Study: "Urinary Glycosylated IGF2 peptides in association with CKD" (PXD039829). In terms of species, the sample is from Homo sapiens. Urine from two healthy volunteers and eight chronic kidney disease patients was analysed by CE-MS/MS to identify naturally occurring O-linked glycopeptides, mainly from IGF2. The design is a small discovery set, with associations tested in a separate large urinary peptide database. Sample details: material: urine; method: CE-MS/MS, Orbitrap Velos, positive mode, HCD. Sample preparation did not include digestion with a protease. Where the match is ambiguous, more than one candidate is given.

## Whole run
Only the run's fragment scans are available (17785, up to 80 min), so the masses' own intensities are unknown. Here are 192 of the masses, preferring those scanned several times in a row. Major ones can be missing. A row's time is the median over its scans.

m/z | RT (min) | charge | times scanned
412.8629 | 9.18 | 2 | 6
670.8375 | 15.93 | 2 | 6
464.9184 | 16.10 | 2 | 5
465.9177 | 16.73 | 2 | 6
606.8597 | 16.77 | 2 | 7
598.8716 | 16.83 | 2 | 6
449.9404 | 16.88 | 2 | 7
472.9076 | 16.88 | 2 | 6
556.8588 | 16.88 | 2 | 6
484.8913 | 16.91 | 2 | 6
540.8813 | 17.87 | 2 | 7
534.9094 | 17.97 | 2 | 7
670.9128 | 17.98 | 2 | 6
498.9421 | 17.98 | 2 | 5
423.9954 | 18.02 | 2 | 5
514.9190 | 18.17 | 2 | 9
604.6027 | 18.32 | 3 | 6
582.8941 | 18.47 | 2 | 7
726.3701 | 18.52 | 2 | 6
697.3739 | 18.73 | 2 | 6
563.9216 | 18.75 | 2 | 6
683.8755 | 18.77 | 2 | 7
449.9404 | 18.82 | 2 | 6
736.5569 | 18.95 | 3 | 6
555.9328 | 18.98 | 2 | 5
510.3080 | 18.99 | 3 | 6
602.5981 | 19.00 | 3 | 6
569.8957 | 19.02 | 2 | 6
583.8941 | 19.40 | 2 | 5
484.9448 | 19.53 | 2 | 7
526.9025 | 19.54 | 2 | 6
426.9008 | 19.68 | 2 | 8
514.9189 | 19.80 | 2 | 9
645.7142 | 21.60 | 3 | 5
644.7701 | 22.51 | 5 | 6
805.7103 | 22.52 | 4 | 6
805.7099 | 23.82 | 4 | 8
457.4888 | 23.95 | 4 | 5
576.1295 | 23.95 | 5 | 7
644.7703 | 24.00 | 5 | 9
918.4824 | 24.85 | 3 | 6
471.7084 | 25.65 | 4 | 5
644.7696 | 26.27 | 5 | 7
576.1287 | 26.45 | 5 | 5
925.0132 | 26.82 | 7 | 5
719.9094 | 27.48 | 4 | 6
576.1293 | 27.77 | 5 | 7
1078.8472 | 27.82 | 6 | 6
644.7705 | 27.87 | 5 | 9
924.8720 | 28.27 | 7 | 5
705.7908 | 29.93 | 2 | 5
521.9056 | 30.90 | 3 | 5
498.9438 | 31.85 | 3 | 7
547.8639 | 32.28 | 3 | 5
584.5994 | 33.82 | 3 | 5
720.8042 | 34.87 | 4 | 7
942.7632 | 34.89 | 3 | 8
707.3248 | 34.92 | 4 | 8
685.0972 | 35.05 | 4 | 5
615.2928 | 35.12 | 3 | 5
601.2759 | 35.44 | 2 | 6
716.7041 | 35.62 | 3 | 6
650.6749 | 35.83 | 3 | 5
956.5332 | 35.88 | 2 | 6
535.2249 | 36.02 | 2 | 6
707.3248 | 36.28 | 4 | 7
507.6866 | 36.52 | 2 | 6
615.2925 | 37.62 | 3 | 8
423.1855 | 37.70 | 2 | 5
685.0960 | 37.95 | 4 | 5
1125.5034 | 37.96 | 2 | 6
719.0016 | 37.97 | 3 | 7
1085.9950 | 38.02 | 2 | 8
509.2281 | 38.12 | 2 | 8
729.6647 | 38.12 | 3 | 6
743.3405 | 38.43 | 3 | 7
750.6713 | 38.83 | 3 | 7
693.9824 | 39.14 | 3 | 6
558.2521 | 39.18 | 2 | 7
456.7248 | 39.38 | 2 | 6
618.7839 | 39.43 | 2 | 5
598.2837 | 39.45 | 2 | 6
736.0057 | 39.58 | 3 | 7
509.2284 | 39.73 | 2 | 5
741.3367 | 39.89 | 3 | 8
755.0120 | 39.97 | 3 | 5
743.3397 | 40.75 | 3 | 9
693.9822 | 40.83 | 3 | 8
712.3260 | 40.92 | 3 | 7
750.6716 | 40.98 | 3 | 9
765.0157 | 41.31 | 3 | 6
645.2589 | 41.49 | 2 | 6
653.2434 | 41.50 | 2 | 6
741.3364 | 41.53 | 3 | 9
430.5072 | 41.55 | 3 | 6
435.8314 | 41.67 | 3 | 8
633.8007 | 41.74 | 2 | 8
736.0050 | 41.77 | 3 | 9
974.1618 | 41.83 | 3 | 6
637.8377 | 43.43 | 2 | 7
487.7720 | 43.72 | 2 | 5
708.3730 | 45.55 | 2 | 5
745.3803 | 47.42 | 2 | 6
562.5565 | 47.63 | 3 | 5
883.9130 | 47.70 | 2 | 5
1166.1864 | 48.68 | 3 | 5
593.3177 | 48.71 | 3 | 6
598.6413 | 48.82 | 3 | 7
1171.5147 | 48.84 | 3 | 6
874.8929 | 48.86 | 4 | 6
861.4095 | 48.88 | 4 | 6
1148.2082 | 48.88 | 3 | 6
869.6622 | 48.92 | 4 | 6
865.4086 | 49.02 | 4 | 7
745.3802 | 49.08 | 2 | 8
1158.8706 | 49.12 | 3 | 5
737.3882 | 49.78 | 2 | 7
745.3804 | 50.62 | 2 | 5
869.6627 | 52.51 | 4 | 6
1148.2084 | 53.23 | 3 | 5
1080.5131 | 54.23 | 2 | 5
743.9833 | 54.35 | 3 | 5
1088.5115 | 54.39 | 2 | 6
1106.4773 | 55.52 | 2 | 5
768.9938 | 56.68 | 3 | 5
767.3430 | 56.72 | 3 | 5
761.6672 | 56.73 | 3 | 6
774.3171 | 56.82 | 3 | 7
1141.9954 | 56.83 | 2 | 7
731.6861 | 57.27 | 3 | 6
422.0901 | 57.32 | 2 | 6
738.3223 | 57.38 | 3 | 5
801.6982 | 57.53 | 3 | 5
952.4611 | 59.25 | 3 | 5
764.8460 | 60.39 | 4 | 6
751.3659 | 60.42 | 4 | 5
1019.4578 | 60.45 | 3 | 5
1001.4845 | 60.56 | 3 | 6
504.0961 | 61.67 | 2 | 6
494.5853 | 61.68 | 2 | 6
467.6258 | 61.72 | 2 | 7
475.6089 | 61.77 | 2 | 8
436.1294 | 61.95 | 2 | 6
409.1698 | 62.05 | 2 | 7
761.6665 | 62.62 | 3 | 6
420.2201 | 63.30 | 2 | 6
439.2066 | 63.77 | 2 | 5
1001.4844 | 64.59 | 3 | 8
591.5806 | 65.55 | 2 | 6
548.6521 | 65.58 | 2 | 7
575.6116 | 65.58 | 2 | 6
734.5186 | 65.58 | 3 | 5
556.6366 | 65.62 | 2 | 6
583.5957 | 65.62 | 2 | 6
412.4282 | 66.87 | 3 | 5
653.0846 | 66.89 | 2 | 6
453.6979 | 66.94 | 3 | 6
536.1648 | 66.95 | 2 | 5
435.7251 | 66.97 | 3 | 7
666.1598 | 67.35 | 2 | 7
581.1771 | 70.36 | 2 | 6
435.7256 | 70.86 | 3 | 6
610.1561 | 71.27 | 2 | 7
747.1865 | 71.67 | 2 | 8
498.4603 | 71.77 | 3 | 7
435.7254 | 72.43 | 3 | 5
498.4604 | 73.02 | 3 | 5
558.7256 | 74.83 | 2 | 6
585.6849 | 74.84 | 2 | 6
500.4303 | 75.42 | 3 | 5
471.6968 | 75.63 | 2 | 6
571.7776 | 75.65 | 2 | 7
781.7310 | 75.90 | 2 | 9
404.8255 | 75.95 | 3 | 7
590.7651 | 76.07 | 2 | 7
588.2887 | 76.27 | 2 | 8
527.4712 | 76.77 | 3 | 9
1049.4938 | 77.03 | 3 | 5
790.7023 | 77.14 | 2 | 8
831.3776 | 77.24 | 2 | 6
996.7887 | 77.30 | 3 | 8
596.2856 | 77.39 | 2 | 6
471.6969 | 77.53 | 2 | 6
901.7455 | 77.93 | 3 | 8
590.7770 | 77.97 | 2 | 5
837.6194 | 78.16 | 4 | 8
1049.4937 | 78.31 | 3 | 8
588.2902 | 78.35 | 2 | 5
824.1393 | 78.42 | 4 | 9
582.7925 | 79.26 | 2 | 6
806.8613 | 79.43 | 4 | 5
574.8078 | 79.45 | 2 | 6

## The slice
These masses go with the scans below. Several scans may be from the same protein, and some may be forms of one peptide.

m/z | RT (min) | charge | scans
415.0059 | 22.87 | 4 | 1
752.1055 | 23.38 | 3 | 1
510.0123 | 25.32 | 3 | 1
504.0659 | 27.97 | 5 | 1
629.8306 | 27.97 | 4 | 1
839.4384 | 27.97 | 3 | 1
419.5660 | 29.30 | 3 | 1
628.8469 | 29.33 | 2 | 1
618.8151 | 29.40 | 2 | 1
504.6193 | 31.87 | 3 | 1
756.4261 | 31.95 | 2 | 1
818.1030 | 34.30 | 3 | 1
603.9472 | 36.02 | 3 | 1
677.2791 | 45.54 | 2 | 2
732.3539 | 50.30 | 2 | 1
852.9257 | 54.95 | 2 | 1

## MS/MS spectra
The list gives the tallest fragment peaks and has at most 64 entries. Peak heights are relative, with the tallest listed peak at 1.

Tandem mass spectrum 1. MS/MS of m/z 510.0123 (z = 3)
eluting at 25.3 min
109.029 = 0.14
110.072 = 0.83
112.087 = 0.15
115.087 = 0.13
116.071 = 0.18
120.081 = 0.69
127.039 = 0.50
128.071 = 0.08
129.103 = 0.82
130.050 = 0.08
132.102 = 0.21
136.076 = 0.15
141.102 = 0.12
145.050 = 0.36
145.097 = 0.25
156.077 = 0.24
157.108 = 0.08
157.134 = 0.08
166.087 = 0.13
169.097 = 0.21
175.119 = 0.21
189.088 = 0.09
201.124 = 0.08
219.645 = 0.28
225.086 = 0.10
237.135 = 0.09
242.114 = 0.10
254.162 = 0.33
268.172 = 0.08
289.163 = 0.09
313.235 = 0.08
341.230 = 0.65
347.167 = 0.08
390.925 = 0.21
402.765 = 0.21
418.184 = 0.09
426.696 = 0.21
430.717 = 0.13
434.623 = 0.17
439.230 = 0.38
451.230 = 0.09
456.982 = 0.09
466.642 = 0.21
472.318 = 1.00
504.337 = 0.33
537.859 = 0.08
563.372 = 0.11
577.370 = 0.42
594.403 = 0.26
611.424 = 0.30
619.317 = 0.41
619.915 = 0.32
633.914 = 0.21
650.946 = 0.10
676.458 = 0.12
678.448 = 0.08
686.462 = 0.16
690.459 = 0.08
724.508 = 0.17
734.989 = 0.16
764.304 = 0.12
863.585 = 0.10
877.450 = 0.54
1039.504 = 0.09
Peaks accounted for:
| m/z | ion |
|---|---|
| 341.230 | b3 |
| 577.370 | b10-NH3++ |
| 504.337 | precursor-NH3+++ |
| 611.424 | y5 |
| 219.645 | b4++ |
| 594.403 | y10++ |
| 633.914 | b11-NH3++ |
| 132.102 | y1 |
| 402.765 | b7++ |
| 724.508 | y6 |
| 686.462 | y12++ |
| 112.087 | R-NH3 immonium |
| 863.585 | y7-NH3 |
| 650.946 | y11++ |
| 313.235 | a3 |
| 268.172 | b5++ |
| 690.459 | b12-NH3++ |
Ranked matches:
- RALPPLRLPRLLL, near certain, 99%
Protein: Vasorin (VASN, Q6EMK4)

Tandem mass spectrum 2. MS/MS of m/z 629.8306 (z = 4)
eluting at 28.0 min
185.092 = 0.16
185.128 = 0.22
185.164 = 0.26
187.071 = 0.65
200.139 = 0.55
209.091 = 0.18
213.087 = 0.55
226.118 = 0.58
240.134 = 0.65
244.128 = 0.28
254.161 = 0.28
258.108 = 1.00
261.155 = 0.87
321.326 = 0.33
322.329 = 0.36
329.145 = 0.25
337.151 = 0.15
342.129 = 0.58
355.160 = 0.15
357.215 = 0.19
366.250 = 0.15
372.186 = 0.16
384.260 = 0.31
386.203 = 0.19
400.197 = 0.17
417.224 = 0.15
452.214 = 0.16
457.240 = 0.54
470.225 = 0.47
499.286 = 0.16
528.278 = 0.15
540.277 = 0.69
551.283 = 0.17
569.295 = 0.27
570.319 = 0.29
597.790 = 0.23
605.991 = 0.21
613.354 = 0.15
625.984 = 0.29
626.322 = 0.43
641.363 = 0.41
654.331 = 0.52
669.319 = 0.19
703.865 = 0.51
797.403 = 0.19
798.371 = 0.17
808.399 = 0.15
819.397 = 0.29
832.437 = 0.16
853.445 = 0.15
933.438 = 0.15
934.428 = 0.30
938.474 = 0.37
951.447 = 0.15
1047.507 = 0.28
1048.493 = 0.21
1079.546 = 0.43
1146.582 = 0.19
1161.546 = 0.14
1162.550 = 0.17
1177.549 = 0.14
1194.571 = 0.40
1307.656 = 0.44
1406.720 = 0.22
Peaks accounted for:
| m/z | ion |
|---|---|
| 258.108 | int ADA |
| 261.155 | y2 |
| 540.277 | y9++ |
| 240.134 | int AAP |
| 342.129 | int PDE |
| 654.331 | y11++ |
| 703.865 | y12++ |
| 470.225 | int PDEK |
| 1307.656 | y11 |
| 1079.546 | y9 |
| 626.322 | y16+++ isotope |
| 641.363 | b7 |
| 1194.571 | y10 |
| 938.474 | y16++ |
| 384.260 | b4 |
| 625.984 | y16+++ |
| 570.319 | b6 |
| 244.128 | y2-NH3 |
| 569.295 | int PDEKV |
| 329.145 | int ADAA |
| 597.790 | y10++ |
| 185.128 | b2 |
| 1406.720 | y12 |
| 357.215 | int EKV |
| 386.203 | y6-NH3++ |
| 832.437 | y14++ |
| 372.186 | y3-H2O |
| 499.286 | b5 |
| 528.278 | int REIE |
| 355.160 | int DAAP |
| 853.445 | b9 |
| 366.250 | b4-H2O |
| 1177.549 | y10-NH3 |
Ranked matches:
- LAKADAAPDEKVLDSGFREIENK, near certain, 99%
Protein: Polymeric immunoglobulin receptor (PIGR, P01833)

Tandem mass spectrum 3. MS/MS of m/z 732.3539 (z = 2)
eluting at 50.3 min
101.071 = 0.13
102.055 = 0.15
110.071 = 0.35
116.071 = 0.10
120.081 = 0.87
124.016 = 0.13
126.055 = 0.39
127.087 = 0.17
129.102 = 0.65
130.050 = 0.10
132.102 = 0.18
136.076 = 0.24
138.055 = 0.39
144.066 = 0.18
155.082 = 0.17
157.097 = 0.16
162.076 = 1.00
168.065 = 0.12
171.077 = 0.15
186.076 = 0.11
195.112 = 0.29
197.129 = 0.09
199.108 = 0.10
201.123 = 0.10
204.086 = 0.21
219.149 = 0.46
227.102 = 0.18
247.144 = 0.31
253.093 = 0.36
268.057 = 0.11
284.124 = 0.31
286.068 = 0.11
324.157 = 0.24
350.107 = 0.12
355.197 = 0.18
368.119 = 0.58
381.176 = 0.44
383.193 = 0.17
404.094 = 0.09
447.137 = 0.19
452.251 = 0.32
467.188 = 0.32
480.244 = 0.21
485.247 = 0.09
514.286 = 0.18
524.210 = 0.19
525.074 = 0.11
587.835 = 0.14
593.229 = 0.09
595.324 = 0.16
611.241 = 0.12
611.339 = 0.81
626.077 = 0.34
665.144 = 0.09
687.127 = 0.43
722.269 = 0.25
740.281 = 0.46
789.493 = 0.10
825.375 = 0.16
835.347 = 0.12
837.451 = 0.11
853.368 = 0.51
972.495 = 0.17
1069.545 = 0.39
Peaks accounted for:
| m/z | ion |
|---|---|
| 611.339 | y6 |
| 368.119 | b3 |
| 853.368 | b8 |
| 740.281 | b7 |
| 381.176 | int PPEG |
| 253.093 | b2 |
| 110.071 | H immonium |
| 467.188 | b4 |
| 284.124 | int PEG |
| 722.269 | b7-H2O |
| 324.157 | int PPE |
| 480.244 | int PPEGV |
| 524.210 | b5 |
| 514.286 | y5 |
| 132.102 | y1 |
| 383.193 | int PEGV |
| 825.375 | a8 |
| 102.055 | E immonium |
| 350.107 | b3-H2O |
| 611.241 | b6 |
| 593.229 | b6-H2O |
Ranked matches:
- DHDVGSELPPEGVL, near certain, 99%
Protein: ProSAAS (PCSK1N, Q9UHG2)

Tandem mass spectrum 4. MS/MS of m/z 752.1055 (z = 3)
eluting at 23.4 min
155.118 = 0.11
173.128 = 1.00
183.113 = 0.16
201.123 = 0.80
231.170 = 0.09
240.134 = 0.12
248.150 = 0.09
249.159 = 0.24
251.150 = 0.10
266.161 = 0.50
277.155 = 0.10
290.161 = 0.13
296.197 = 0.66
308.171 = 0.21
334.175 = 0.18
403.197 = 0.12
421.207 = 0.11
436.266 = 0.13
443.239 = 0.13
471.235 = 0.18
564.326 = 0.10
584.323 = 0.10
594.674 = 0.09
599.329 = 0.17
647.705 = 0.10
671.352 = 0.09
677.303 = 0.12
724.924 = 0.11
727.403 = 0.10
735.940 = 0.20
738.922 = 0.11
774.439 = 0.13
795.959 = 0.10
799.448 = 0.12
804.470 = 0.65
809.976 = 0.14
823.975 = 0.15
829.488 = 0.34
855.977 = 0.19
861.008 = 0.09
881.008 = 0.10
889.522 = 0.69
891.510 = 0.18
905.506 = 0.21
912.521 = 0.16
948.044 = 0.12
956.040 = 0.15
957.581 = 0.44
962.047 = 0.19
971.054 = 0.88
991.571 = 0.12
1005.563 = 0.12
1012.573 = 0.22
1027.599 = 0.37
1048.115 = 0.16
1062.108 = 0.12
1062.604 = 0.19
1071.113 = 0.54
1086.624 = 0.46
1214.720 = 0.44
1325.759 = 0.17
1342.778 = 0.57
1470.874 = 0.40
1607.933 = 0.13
Peaks accounted for:
| m/z | ion |
|---|---|
| 173.128 | a2 |
| 971.054 | y17++ |
| 201.123 | b2 |
| 889.522 | y16++ |
| 296.197 | b3-H2O |
| 804.470 | y14++ |
| 1342.778 | y12 |
| 1071.113 | y19++ |
| 266.161 | int HK |
| 1086.624 | y10 |
| 1214.720 | y11 |
| 957.581 | y9 |
| 1470.874 | y13 |
| 1027.599 | y18++ |
| 829.488 | y8 |
| 249.159 | int LY-CO |
| 1012.573 | b18++ |
| 308.171 | int GIH |
| 735.940 | y13++ |
| 1062.604 | y19-NH3++ |
| 962.047 | y17-H2O++ |
| 471.235 | int YGIH |
| 334.175 | int LYG |
| 1325.759 | y12-NH3 |
| 912.521 | b8 |
| 183.113 | b2-H2O |
| 1607.933 | y14 |
| 436.266 | int GIHK |
| 1062.108 | b19++ |
| 421.207 | int SLYG |
| 795.959 | y14-NH3++ |
| 647.705 | y17+++ |
| 277.155 | int LY |
| 881.008 | y16-NH3++ |
| 251.150 | int IH |
| 861.008 | y15++ |
| 231.170 | y2 |
Ranked matches:
- LSLYGIHKQKEKSRLQGGVL, near certain, 99%
Protein: Prostatic acid phosphatase (ACP3, P15309)

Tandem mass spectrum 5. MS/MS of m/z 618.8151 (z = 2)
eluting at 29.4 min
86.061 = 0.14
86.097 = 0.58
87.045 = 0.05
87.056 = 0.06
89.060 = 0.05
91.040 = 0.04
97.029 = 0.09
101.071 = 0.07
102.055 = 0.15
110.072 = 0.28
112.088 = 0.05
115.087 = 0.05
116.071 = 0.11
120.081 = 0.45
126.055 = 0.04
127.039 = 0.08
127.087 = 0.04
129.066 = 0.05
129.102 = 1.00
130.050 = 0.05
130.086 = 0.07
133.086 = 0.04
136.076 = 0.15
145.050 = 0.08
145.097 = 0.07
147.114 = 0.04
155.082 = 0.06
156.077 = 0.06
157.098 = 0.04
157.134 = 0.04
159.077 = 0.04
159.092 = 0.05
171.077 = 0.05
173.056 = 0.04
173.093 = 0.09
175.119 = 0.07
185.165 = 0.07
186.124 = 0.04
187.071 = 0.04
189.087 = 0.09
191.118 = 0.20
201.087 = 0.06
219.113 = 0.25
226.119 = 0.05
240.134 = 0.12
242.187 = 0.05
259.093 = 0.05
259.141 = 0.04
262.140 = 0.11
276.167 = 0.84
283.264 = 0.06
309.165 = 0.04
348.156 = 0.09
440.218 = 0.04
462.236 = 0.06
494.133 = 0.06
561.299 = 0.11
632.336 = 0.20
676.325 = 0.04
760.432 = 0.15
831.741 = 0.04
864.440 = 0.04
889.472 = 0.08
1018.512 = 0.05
Peaks accounted for:
| m/z | ion |
|---|---|
| 276.167 | y2 |
| 120.081 | F immonium |
| 219.113 | b2 |
| 191.118 | a2 |
| 632.336 | y6 |
| 102.055 | E immonium |
| 760.432 | y7 |
| 561.299 | y5 |
| 348.156 | b3 |
| 889.472 | y8 |
| 175.119 | y1 |
| 462.236 | y4 |
| 1018.512 | y9 |
| 112.088 | R-NH3 immonium |
| 259.141 | y2-NH3 |
| 676.325 | b6 |
Ranked matches:
- FAEEKAVADTR, near certain, 99%
Protein: Polymeric immunoglobulin receptor (PIGR, P01833)

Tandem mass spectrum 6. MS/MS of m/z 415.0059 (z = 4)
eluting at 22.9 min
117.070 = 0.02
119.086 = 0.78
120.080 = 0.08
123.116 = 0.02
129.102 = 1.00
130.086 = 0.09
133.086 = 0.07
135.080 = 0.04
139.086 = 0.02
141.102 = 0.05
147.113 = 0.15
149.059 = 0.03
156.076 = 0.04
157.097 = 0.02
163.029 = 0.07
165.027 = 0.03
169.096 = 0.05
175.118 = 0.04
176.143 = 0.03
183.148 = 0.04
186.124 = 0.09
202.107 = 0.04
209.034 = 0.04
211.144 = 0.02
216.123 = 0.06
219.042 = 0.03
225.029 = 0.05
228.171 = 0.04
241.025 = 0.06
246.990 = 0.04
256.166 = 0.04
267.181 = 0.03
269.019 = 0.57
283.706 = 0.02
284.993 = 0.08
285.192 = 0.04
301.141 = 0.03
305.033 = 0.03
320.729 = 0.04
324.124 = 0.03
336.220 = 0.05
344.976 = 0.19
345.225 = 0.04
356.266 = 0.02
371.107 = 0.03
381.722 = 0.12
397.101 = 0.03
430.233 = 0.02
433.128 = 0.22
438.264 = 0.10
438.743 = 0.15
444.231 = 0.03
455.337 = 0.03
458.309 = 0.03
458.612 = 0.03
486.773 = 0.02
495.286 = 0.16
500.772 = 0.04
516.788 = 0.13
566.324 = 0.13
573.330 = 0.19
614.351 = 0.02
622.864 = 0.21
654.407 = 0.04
Peaks accounted for:
| m/z | ion |
|---|---|
| 622.864 | y12++ |
| 573.330 | y11++ |
| 495.286 | y9++ |
| 438.264 | y8++ |
| 186.124 | b2 |
| 120.080 | F immonium |
| 169.096 | b2-NH3 |
| 336.220 | y6++ |
| 345.225 | y3 |
| 654.407 | y6-NH3 |
| 285.192 | b3 |
| 267.181 | b3-H2O |
| 458.309 | y4 |
| 486.773 | y9-NH3++ |
| 614.351 | y12-NH3++ |
Ranked matches:
- GKVKVGVNGFGRIGRL, near certain, 99%
Protein: Glyceraldehyde-3-phosphate dehydrogenase (GAPDH, P04406)

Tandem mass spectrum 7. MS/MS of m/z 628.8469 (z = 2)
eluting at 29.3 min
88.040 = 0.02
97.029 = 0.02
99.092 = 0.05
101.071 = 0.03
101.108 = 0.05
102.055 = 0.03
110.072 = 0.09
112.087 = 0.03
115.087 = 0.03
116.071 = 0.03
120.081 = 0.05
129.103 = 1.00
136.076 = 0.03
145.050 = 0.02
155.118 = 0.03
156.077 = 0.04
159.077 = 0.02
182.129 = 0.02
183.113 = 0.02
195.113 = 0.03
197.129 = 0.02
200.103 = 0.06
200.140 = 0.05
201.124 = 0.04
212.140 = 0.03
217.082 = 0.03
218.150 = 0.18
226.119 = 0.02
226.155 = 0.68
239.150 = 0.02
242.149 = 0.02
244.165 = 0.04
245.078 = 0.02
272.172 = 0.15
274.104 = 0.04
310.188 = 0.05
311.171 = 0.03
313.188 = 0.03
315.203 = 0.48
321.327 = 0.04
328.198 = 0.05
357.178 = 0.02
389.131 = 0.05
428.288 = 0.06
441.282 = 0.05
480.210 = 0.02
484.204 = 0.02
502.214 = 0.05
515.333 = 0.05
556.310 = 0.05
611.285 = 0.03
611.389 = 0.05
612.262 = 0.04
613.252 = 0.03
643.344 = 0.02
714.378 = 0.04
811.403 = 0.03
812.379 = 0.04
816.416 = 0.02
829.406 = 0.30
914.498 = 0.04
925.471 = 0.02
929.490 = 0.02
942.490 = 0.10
Peaks accounted for:
| m/z | ion |
|---|---|
| 315.203 | y3 |
| 829.406 | b8 |
| 218.150 | y2 |
| 942.490 | b9 |
| 428.288 | y4 |
| 556.310 | b5 |
| 389.131 | int DSAD |
| 101.108 | a1 |
| 200.140 | b2 |
| 441.282 | b4 |
| 310.188 | b3-H2O |
| 328.198 | b3 |
| 714.378 | b7 |
| 812.379 | b8-NH3 |
| 201.124 | y2-NH3 |
| 914.498 | a9 |
| 274.104 | int DSA |
| 101.071 | Q immonium |
| 311.171 | b3-NH3 |
| 811.403 | b8-H2O |
| 313.188 | int AQL |
| 182.129 | b2-H2O |
| 183.113 | b2-NH3 |
| 357.178 | int QLD |
| 816.416 | y8 |
| 88.040 | D immonium |
| 925.471 | b9-NH3 |
| 929.490 | y9 |
| 643.344 | b6 |
Ranked matches:
- KAQLDSADIPKA, near certain, 99%
Protein: Peptidase inhibitor 15 (PI15, O43692)

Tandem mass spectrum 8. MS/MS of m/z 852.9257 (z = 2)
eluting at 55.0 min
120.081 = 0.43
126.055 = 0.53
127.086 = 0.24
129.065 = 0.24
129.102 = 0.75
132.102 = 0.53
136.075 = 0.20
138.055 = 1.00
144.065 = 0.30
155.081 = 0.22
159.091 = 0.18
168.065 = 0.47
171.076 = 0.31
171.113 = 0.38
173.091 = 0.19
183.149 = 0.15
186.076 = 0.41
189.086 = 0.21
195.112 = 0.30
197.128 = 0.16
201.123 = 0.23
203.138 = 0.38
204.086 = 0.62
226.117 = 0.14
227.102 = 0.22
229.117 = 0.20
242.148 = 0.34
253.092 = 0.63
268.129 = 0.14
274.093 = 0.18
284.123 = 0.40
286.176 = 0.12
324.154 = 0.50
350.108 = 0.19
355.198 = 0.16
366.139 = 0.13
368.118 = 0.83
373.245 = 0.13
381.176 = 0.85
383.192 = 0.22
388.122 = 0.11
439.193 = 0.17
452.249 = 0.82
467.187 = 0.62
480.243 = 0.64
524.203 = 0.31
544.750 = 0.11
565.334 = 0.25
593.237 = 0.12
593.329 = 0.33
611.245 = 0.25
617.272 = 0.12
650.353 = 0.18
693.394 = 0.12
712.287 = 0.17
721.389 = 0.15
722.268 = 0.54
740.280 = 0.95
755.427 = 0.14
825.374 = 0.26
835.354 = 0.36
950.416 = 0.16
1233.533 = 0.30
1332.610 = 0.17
Relative to scan 3, the neutral mass is about 241.14 Da heavier. Recurring here: that scan's b2, b3, b4, b5, b6, b7 and y1. Shifted by that mass: scan 3's y5 to 755.427 (y8 here).
Peaks accounted for:
| m/z | ion |
|---|---|
| 740.280 | b7 |
| 381.176 | int PPEG |
| 368.118 | b3 |
| 480.243 | int PPEGV |
| 253.092 | b2 |
| 467.187 | b4 |
| 722.268 | b7-H2O |
| 132.102 | y1 |
| 324.154 | int PPE |
| 284.123 | int PEG |
| 203.138 | y2 |
| 835.354 | b8-H2O |
| 242.148 | y3-H2O |
| 593.329 | int PPEGVL |
| 524.203 | b5 |
| 1233.533 | b12 |
| 611.245 | b6 |
| 383.192 | int PEGV |
| 350.108 | b3-H2O |
| 439.193 | a4 |
| 1332.610 | b13 |
| 712.287 | a7 |
| 950.416 | b9 |
| 755.427 | y8 |
| 373.245 | y4 |
| 617.272 | b12++ |
| 593.237 | b6-H2O |
Ranked matches:
- DHDVGSELPPEGVLGAL, near certain, 99%
Protein: ProSAAS (PCSK1N, Q9UHG2)

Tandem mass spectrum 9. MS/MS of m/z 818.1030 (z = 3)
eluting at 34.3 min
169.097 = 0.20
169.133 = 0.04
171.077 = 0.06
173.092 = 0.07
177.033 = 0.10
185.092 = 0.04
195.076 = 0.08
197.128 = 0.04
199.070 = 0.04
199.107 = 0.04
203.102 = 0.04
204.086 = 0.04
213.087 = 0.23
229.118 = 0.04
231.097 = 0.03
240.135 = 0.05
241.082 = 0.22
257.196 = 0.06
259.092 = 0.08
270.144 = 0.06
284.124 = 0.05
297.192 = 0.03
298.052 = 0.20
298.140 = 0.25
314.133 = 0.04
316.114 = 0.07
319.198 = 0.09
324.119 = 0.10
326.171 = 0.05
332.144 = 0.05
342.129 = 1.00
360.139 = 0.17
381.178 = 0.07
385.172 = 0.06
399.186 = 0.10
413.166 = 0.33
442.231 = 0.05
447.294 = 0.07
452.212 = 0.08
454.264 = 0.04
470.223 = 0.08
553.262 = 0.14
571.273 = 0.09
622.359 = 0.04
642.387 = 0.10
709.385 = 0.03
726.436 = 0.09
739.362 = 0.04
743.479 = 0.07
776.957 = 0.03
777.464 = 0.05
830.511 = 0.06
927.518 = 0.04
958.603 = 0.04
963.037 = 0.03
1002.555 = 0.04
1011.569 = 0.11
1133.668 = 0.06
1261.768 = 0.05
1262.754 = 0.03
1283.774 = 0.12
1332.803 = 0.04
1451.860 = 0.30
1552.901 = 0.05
Peaks accounted for:
| m/z | ion |
|---|---|
| 342.129 | b3-H2O |
| 413.166 | b4-H2O |
| 1451.860 | y14 |
| 298.140 | int PAE |
| 241.082 | b2-H2O |
| 169.097 | int AP |
| 360.139 | b3 |
| 1283.774 | y12 |
| 1011.569 | y20++ |
| 399.186 | int ETAP |
| 642.387 | y12++ |
| 726.436 | y14++ |
| 571.273 | int PAETAT |
| 319.198 | y3 |
| 470.223 | int PAETA |
| 259.092 | b2 |
| 743.479 | y7 |
| 173.092 | y2-H2O |
| 447.294 | y4 |
| 270.144 | int TAP |
| 257.196 | int KK |
| 830.511 | y8 |
| 332.144 | a3 |
| 777.464 | y15++ isotope |
| 1552.901 | y15 |
| 442.231 | int EKSP |
| 240.135 | int APA |
| 326.171 | int PVE |
| 927.518 | y18++ |
| 185.092 | int SP |
| 1002.555 | y20-H2O++ |
| 622.359 | int PAPVEK |
| 197.128 | int PV |
| 229.118 | int VE |
| 199.107 | int TP |
| 454.264 | int PVEK |
| 169.133 | int PV-CO |
| 958.603 | y9 |
| 963.037 | y19++ |
| 776.957 | y15++ |
| 297.192 | int PAK |
| 231.097 | a2 |
Ranked matches:
- (+42.01)-SETAPAETATPAPVEKSPAKKKAT, near certain, 99%
Protein: Histone H1.5 (H1-5, P16401)

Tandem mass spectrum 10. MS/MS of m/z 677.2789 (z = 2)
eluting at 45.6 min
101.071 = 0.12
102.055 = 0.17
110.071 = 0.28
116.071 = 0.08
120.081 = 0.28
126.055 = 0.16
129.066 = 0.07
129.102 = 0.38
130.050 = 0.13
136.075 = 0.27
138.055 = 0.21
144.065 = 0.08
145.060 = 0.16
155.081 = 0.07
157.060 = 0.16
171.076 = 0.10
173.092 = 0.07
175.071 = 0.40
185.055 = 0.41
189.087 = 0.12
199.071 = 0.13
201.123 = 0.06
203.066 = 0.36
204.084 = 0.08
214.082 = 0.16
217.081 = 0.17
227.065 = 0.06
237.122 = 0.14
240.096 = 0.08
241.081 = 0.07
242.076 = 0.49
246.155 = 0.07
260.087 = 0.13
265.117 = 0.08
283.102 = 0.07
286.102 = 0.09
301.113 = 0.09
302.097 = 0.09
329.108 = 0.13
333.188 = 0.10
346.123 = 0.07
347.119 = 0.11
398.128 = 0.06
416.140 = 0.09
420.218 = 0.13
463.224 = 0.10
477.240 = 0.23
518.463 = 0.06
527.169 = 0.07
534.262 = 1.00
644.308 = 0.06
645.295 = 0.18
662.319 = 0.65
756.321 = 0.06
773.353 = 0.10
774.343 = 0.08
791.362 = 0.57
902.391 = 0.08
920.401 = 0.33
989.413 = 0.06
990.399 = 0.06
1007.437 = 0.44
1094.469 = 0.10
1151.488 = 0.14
Peaks accounted for:
| m/z | ion |
|---|---|
| 534.262 | y6 |
| 662.319 | y7 |
| 791.362 | y8 |
| 242.076 | b3-H2O |
| 1007.437 | y10 |
| 185.055 | b2-H2O |
| 175.071 | a2 |
| 203.066 | b2 |
| 920.401 | y9 |
| 477.240 | y5 |
| 645.295 | y7-NH3 |
| 102.055 | E immonium |
| 217.081 | int SE |
| 145.060 | int SG |
| 1151.488 | y12 |
| 260.087 | b3 |
| 329.108 | b4-H2O |
| 199.071 | int SE-H2O |
| 420.218 | y4 |
| 189.087 | int SE-CO |
| 101.071 | Q immonium |
| 347.119 | b4 |
| 773.353 | y8-H2O |
| 333.188 | y3 |
| 1094.469 | y11 |
| 416.140 | b5-H2O |
| 902.391 | y9-H2O |
| 774.343 | y8-NH3 |
| 346.123 | int SEE |
| 246.155 | y2 |
| 644.308 | y7-H2O |
Ranked matches:
- DSGSSEEQGGSSRA, near certain, 99%
Protein: Polymeric immunoglobulin receptor (PIGR, P01833)

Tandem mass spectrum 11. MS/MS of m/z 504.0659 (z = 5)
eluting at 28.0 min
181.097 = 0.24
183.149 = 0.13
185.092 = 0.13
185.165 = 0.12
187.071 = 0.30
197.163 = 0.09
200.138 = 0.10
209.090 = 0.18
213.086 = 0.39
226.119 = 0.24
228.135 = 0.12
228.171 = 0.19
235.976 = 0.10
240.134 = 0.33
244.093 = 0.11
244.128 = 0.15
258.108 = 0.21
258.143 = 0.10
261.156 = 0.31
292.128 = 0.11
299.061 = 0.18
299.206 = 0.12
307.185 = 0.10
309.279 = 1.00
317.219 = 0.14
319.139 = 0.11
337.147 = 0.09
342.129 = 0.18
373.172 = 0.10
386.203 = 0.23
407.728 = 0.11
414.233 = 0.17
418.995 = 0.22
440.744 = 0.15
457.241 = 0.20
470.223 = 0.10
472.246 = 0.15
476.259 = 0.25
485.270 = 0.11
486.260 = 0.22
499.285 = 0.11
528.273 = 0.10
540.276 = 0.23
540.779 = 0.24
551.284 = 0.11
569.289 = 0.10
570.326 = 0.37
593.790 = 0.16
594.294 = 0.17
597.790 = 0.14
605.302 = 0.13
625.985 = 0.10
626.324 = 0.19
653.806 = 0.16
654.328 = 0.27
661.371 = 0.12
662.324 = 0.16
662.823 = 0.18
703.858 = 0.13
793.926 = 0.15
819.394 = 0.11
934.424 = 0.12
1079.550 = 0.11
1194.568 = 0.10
Same neutral mass as scan 2, in a different charge state and at about the same time. Recurring here: that scan's y2, y9, y9++, y10, y10++, y11++, y12++ and y16+++.
Peaks accounted for:
| m/z | ion |
|---|---|
| 570.326 | b6 |
| 240.134 | int AAP |
| 261.156 | y2 |
| 654.328 | y11++ |
| 540.779 | y9++ isotope |
| 386.203 | y6-NH3++ |
| 540.276 | y9++ |
| 486.260 | y4-NH3 |
| 258.108 | int ADA |
| 626.324 | y16+++ isotope |
| 342.129 | int PDE |
| 244.128 | y2-NH3 |
| 597.790 | y10++ |
| 703.858 | y12++ |
| 1079.550 | y9 |
| 292.128 | int SGF |
| 485.270 | y4-H2O |
| 499.285 | b5 |
| 625.985 | y16+++ |
| 528.273 | int REIE |
| 569.289 | int PDEKV |
| 470.223 | int PDEK |
| 1194.568 | y10 |
| 373.172 | y3-NH3 |
Ranked matches:
- LAKADAAPDEKVLDSGFREIENK, very likely, 90%
Protein: Polymeric immunoglobulin receptor (PIGR, P01833)

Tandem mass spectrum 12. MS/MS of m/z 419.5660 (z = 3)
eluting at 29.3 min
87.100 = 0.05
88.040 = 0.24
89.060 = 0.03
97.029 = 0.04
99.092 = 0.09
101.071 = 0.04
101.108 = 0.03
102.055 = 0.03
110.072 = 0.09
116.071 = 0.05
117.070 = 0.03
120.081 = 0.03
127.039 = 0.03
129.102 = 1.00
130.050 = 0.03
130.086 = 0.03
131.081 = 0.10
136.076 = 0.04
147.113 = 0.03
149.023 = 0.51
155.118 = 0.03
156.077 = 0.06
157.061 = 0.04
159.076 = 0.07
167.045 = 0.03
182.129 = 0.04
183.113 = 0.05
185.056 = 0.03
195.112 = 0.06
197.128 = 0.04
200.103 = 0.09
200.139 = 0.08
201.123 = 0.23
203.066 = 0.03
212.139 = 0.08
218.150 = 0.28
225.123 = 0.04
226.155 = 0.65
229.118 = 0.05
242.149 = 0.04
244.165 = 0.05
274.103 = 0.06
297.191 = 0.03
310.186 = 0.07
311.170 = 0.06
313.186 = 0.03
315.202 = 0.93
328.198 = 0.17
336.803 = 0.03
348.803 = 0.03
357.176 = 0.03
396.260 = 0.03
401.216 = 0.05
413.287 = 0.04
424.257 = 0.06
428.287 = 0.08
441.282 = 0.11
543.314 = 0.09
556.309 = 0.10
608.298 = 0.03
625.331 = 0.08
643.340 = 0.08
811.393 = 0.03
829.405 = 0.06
The same neutral mass as scan 7, at another charge and at about the same time. The peaks in common include scan 7's b3, b4, b5, b6, b8, y2, y3 and y4.
Peaks accounted for:
| m/z | ion |
|---|---|
| 315.202 | y3 |
| 218.150 | y2 |
| 88.040 | D immonium |
| 201.123 | y2-NH3 |
| 328.198 | b3 |
| 441.282 | b4 |
| 556.309 | b5 |
| 543.314 | y5 |
| 643.340 | b6 |
| 625.331 | b6-H2O |
| 428.287 | y4 |
| 200.139 | b2 |
| 212.139 | b4-H2O++ |
| 310.186 | b3-H2O |
| 829.405 | b8 |
| 311.170 | b3-NH3 |
| 424.257 | b4-NH3 |
| 274.103 | int DSA |
| 183.113 | b2-NH3 |
| 101.071 | Q immonium |
| 413.287 | a4 |
| 182.129 | b2-H2O |
| 297.191 | y3-H2O |
| 313.186 | int AQL |
| 101.108 | a1 |
| 811.393 | b8-H2O |
| 357.176 | int QLD |
Ranked matches:
- KAQLDSADIPKA, near certain, 99%
Protein: Peptidase inhibitor 15 (PI15, O43692)

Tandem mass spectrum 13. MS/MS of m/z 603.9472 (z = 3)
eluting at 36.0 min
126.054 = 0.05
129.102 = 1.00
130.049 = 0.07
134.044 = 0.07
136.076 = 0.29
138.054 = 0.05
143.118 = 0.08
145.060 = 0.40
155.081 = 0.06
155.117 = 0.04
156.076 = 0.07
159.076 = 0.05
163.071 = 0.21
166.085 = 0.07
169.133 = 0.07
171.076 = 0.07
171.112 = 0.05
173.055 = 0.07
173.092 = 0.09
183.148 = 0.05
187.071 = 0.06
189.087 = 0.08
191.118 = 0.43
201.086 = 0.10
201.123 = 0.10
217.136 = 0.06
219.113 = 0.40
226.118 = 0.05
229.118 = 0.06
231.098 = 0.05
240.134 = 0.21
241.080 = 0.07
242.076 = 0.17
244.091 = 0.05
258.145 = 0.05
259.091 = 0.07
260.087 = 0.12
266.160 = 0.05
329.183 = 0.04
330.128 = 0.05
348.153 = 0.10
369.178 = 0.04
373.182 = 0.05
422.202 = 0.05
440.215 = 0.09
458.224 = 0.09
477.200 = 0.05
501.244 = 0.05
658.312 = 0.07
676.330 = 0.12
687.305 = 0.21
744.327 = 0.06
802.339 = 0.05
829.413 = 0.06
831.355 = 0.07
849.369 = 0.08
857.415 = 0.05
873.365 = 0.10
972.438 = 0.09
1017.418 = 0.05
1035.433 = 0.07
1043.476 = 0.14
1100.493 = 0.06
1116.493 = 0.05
Against scan 5, the neutral mass is about 573.20 Da heavier. The peaks in common include scan 5's b2, b3 and b6. Moved by the same mass: scan 5's y2 to 849.369 (y8 here), y4 to 1035.433 (y10 here).
Peaks accounted for:
| m/z | ion |
|---|---|
| 191.118 | a2 |
| 145.060 | y2-H2O |
| 219.113 | b2 |
| 163.071 | y2 |
| 676.330 | b6 |
| 260.087 | y3-H2O |
| 348.153 | b3 |
| 458.224 | int AEEK |
| 849.369 | y8 |
| 658.312 | b6-H2O |
| 831.355 | y8-H2O |
| 1035.433 | y10 |
| 829.413 | b8-NH3 |
| 330.128 | int AEE |
| 477.200 | b4 |
| 501.244 | int TRDQ |
| 373.182 | int DTR |
| 1116.493 | y11-H2O |
| 1017.418 | y10-H2O |
| 244.091 | int ADG |
| 329.183 | int EKA |
Ranked matches:
- FAEEKAVADTRDQADGS, very likely, 90%
Protein: Polymeric immunoglobulin receptor (PIGR, P01833)

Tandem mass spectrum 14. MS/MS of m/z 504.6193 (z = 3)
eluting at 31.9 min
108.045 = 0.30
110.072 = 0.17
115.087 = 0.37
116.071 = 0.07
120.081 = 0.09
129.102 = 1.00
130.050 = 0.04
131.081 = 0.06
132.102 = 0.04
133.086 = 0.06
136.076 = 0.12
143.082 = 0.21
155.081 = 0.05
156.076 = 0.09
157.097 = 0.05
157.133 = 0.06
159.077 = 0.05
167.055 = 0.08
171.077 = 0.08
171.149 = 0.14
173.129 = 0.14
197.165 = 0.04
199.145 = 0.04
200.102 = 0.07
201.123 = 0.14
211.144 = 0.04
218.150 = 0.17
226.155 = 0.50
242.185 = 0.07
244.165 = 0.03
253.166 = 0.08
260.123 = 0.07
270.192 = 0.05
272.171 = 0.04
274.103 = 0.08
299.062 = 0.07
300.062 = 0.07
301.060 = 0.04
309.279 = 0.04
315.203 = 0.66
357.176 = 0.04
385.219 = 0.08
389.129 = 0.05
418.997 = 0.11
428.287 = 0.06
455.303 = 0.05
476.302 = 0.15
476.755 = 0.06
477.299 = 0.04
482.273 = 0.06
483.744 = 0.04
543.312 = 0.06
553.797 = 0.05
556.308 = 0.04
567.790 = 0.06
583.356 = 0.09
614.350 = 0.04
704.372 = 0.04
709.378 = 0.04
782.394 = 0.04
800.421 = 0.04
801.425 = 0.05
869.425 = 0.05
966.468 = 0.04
Compared with scan 7, the neutral mass is about 255.16 Da heavier. The peaks in common include that scan's y2, y3 and y4. Shifted by that mass: scan 7's b3 to 583.356 (b6 here).
Peaks accounted for:
| m/z | ion |
|---|---|
| 315.203 | y3 |
| 115.087 | a2 |
| 143.082 | b2 |
| 218.150 | y2 |
| 201.123 | y2-NH3 |
| 583.356 | b6 |
| 274.103 | int DSA |
| 476.755 | b10-NH3++ |
| 543.312 | y5 |
| 428.287 | y4 |
| 389.129 | int DSAD |
| 614.350 | y6 |
| 357.176 | int QLD |
Ranked matches:
- AALKAQLDSADIPKA, near certain, 99%
Protein: Peptidase inhibitor 15 (PI15, O43692)

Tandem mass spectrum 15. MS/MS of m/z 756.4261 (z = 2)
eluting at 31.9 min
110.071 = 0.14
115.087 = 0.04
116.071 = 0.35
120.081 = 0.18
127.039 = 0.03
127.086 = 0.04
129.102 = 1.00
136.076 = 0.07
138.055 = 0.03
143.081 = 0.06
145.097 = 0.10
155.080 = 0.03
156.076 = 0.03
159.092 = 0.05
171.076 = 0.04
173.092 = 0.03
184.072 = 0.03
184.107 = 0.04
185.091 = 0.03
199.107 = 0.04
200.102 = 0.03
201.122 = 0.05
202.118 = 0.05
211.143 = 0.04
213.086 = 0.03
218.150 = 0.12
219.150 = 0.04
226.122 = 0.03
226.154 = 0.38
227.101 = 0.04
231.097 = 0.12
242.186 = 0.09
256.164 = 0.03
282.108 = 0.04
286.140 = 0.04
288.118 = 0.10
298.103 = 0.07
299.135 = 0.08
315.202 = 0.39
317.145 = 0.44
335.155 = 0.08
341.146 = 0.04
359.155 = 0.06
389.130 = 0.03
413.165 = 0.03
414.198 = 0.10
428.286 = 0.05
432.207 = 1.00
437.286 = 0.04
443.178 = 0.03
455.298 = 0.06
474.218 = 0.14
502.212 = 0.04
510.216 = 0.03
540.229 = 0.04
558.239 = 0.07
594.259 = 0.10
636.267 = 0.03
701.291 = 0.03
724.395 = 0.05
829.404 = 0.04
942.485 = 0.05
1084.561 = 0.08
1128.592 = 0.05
The same neutral mass as scan 14, in a different charge state and at about the same time. The peaks in common include that scan's b2, y2, y3 and y4.
Peaks accounted for:
| m/z | ion |
|---|---|
| 315.202 | y3 |
| 218.150 | y2 |
| 1084.561 | b11 |
| 143.081 | b2 |
| 455.298 | b5 |
| 201.122 | y2-NH3 |
| 428.286 | y4 |
| 1128.592 | y11 |
| 115.087 | a2 |
| 437.286 | b5-H2O |
| 256.164 | b3 |
Ranked matches:
- AALKAQLDSADIPKA, very likely, 90%
Protein: Peptidase inhibitor 15 (PI15, O43692)

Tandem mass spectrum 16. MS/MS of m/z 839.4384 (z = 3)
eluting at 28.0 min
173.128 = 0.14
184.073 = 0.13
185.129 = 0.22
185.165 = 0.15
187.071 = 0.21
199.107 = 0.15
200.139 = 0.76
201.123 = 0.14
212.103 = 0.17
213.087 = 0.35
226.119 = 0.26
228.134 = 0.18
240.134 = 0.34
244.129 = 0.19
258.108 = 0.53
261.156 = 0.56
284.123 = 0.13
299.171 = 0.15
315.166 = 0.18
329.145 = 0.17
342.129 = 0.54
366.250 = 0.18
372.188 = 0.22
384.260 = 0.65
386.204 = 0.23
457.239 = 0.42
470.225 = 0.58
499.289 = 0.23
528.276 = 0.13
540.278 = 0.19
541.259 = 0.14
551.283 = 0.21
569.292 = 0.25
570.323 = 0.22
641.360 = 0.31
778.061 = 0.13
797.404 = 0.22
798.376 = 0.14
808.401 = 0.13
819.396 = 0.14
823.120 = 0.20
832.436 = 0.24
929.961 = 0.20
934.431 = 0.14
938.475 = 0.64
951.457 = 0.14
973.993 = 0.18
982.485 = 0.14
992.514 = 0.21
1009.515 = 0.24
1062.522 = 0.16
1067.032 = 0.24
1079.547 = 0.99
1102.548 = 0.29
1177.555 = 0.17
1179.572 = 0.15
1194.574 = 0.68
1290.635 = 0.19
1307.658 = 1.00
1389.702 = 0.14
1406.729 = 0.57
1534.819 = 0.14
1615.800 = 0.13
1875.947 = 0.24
Same neutral mass as scan 2, in a different charge state and at about the same time. Shared peaks include scan 2's y2, y9, y9++, y10, y11, y12, y14++ and y16++.
Peaks accounted for:
| m/z | ion |
|---|---|
| 1307.658 | y11 |
| 1079.547 | y9 |
| 200.139 | int AK |
| 1194.574 | y10 |
| 384.260 | b4 |
| 938.475 | y16++ |
| 470.225 | int PDEK |
| 1406.729 | y12 |
| 261.156 | y2 |
| 342.129 | int PDE |
| 258.108 | int ADA |
| 213.087 | int PD |
| 240.134 | int AAP |
| 641.360 | b7 |
| 1102.548 | y20++ |
| 569.292 | int PDEKV |
| 832.436 | y14++ |
| 1875.947 | y16 |
| 1067.032 | y19++ |
| 1009.515 | y18++ |
| 499.289 | b5 |
| 386.204 | y6-NH3++ |
| 185.129 | b2 |
| 570.323 | b6 |
| 372.188 | y3-H2O |
| 187.071 | int AD |
| 992.514 | y8 |
| 929.961 | y16-NH3++ |
| 244.129 | y2-NH3 |
| 540.278 | y9++ |
| 1290.635 | y11-NH3 |
| 366.250 | b4-H2O |
| 315.166 | int KAD |
| 973.993 | y17++ |
| 1177.555 | y10-NH3 |
| 329.145 | int ADAA |
| 1062.522 | y9-NH3 |
| 1389.702 | y12-NH3 |
| 1534.819 | y13 |
| 982.485 | b10 |
| 528.276 | int REIE |
| 284.123 | int APD |
| 778.061 | y21+++ |
Ranked matches:
- LAKADAAPDEKVLDSGFREIENK, near certain, 99%
Protein: Polymeric immunoglobulin receptor (PIGR, P01833)

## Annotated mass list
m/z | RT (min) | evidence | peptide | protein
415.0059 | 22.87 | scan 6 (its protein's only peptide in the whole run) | GKVKVGVNGFGRIGRL | GAPDH (rests on one peptide)
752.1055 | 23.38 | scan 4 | LSLYGIHKQKEKSRLQGGVL | ACP3
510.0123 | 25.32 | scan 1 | RALPPLRLPRLLL | VASN
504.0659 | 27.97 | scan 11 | LAKADAAPDEKVLDSGFREIENK | PIGR
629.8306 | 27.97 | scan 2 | LAKADAAPDEKVLDSGFREIENK | PIGR
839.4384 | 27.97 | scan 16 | LAKADAAPDEKVLDSGFREIENK | PIGR
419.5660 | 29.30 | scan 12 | KAQLDSADIPKA | PI15
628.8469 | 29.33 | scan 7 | KAQLDSADIPKA | PI15
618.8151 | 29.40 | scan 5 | FAEEKAVADTR | PIGR
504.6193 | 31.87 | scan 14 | AALKAQLDSADIPKA | PI15
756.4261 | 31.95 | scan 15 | AALKAQLDSADIPKA | PI15
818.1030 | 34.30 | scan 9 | (+42.01)-SETAPAETATPAPVEKSPAKKKAT | H1-5
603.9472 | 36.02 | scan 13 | FAEEKAVADTRDQADGS | PIGR
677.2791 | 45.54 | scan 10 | DSGSSEEQGGSSRA | PIGR
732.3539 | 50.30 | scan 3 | DHDVGSELPPEGVL | PCSK1N
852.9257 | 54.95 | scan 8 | DHDVGSELPPEGVLGAL | PCSK1N

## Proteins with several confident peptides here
- Scans 2, 5, 10, 11, 13 and 16: 4 peptides of Polymeric immunoglobulin receptor (PIGR, P01833). These scans cover residues 575-597, 605-621 and 626-639 of its 764 residues.
- Scans 3 and 8: 2 peptides of ProSAAS (PCSK1N, Q9UHG2). These scans cover residues 223-239 of its 260 residues.
- Scans 7, 12, 14 and 15: 2 peptides of Peptidase inhibitor 15 (PI15, O43692). These scans cover residues 42-56 of its 258 residues.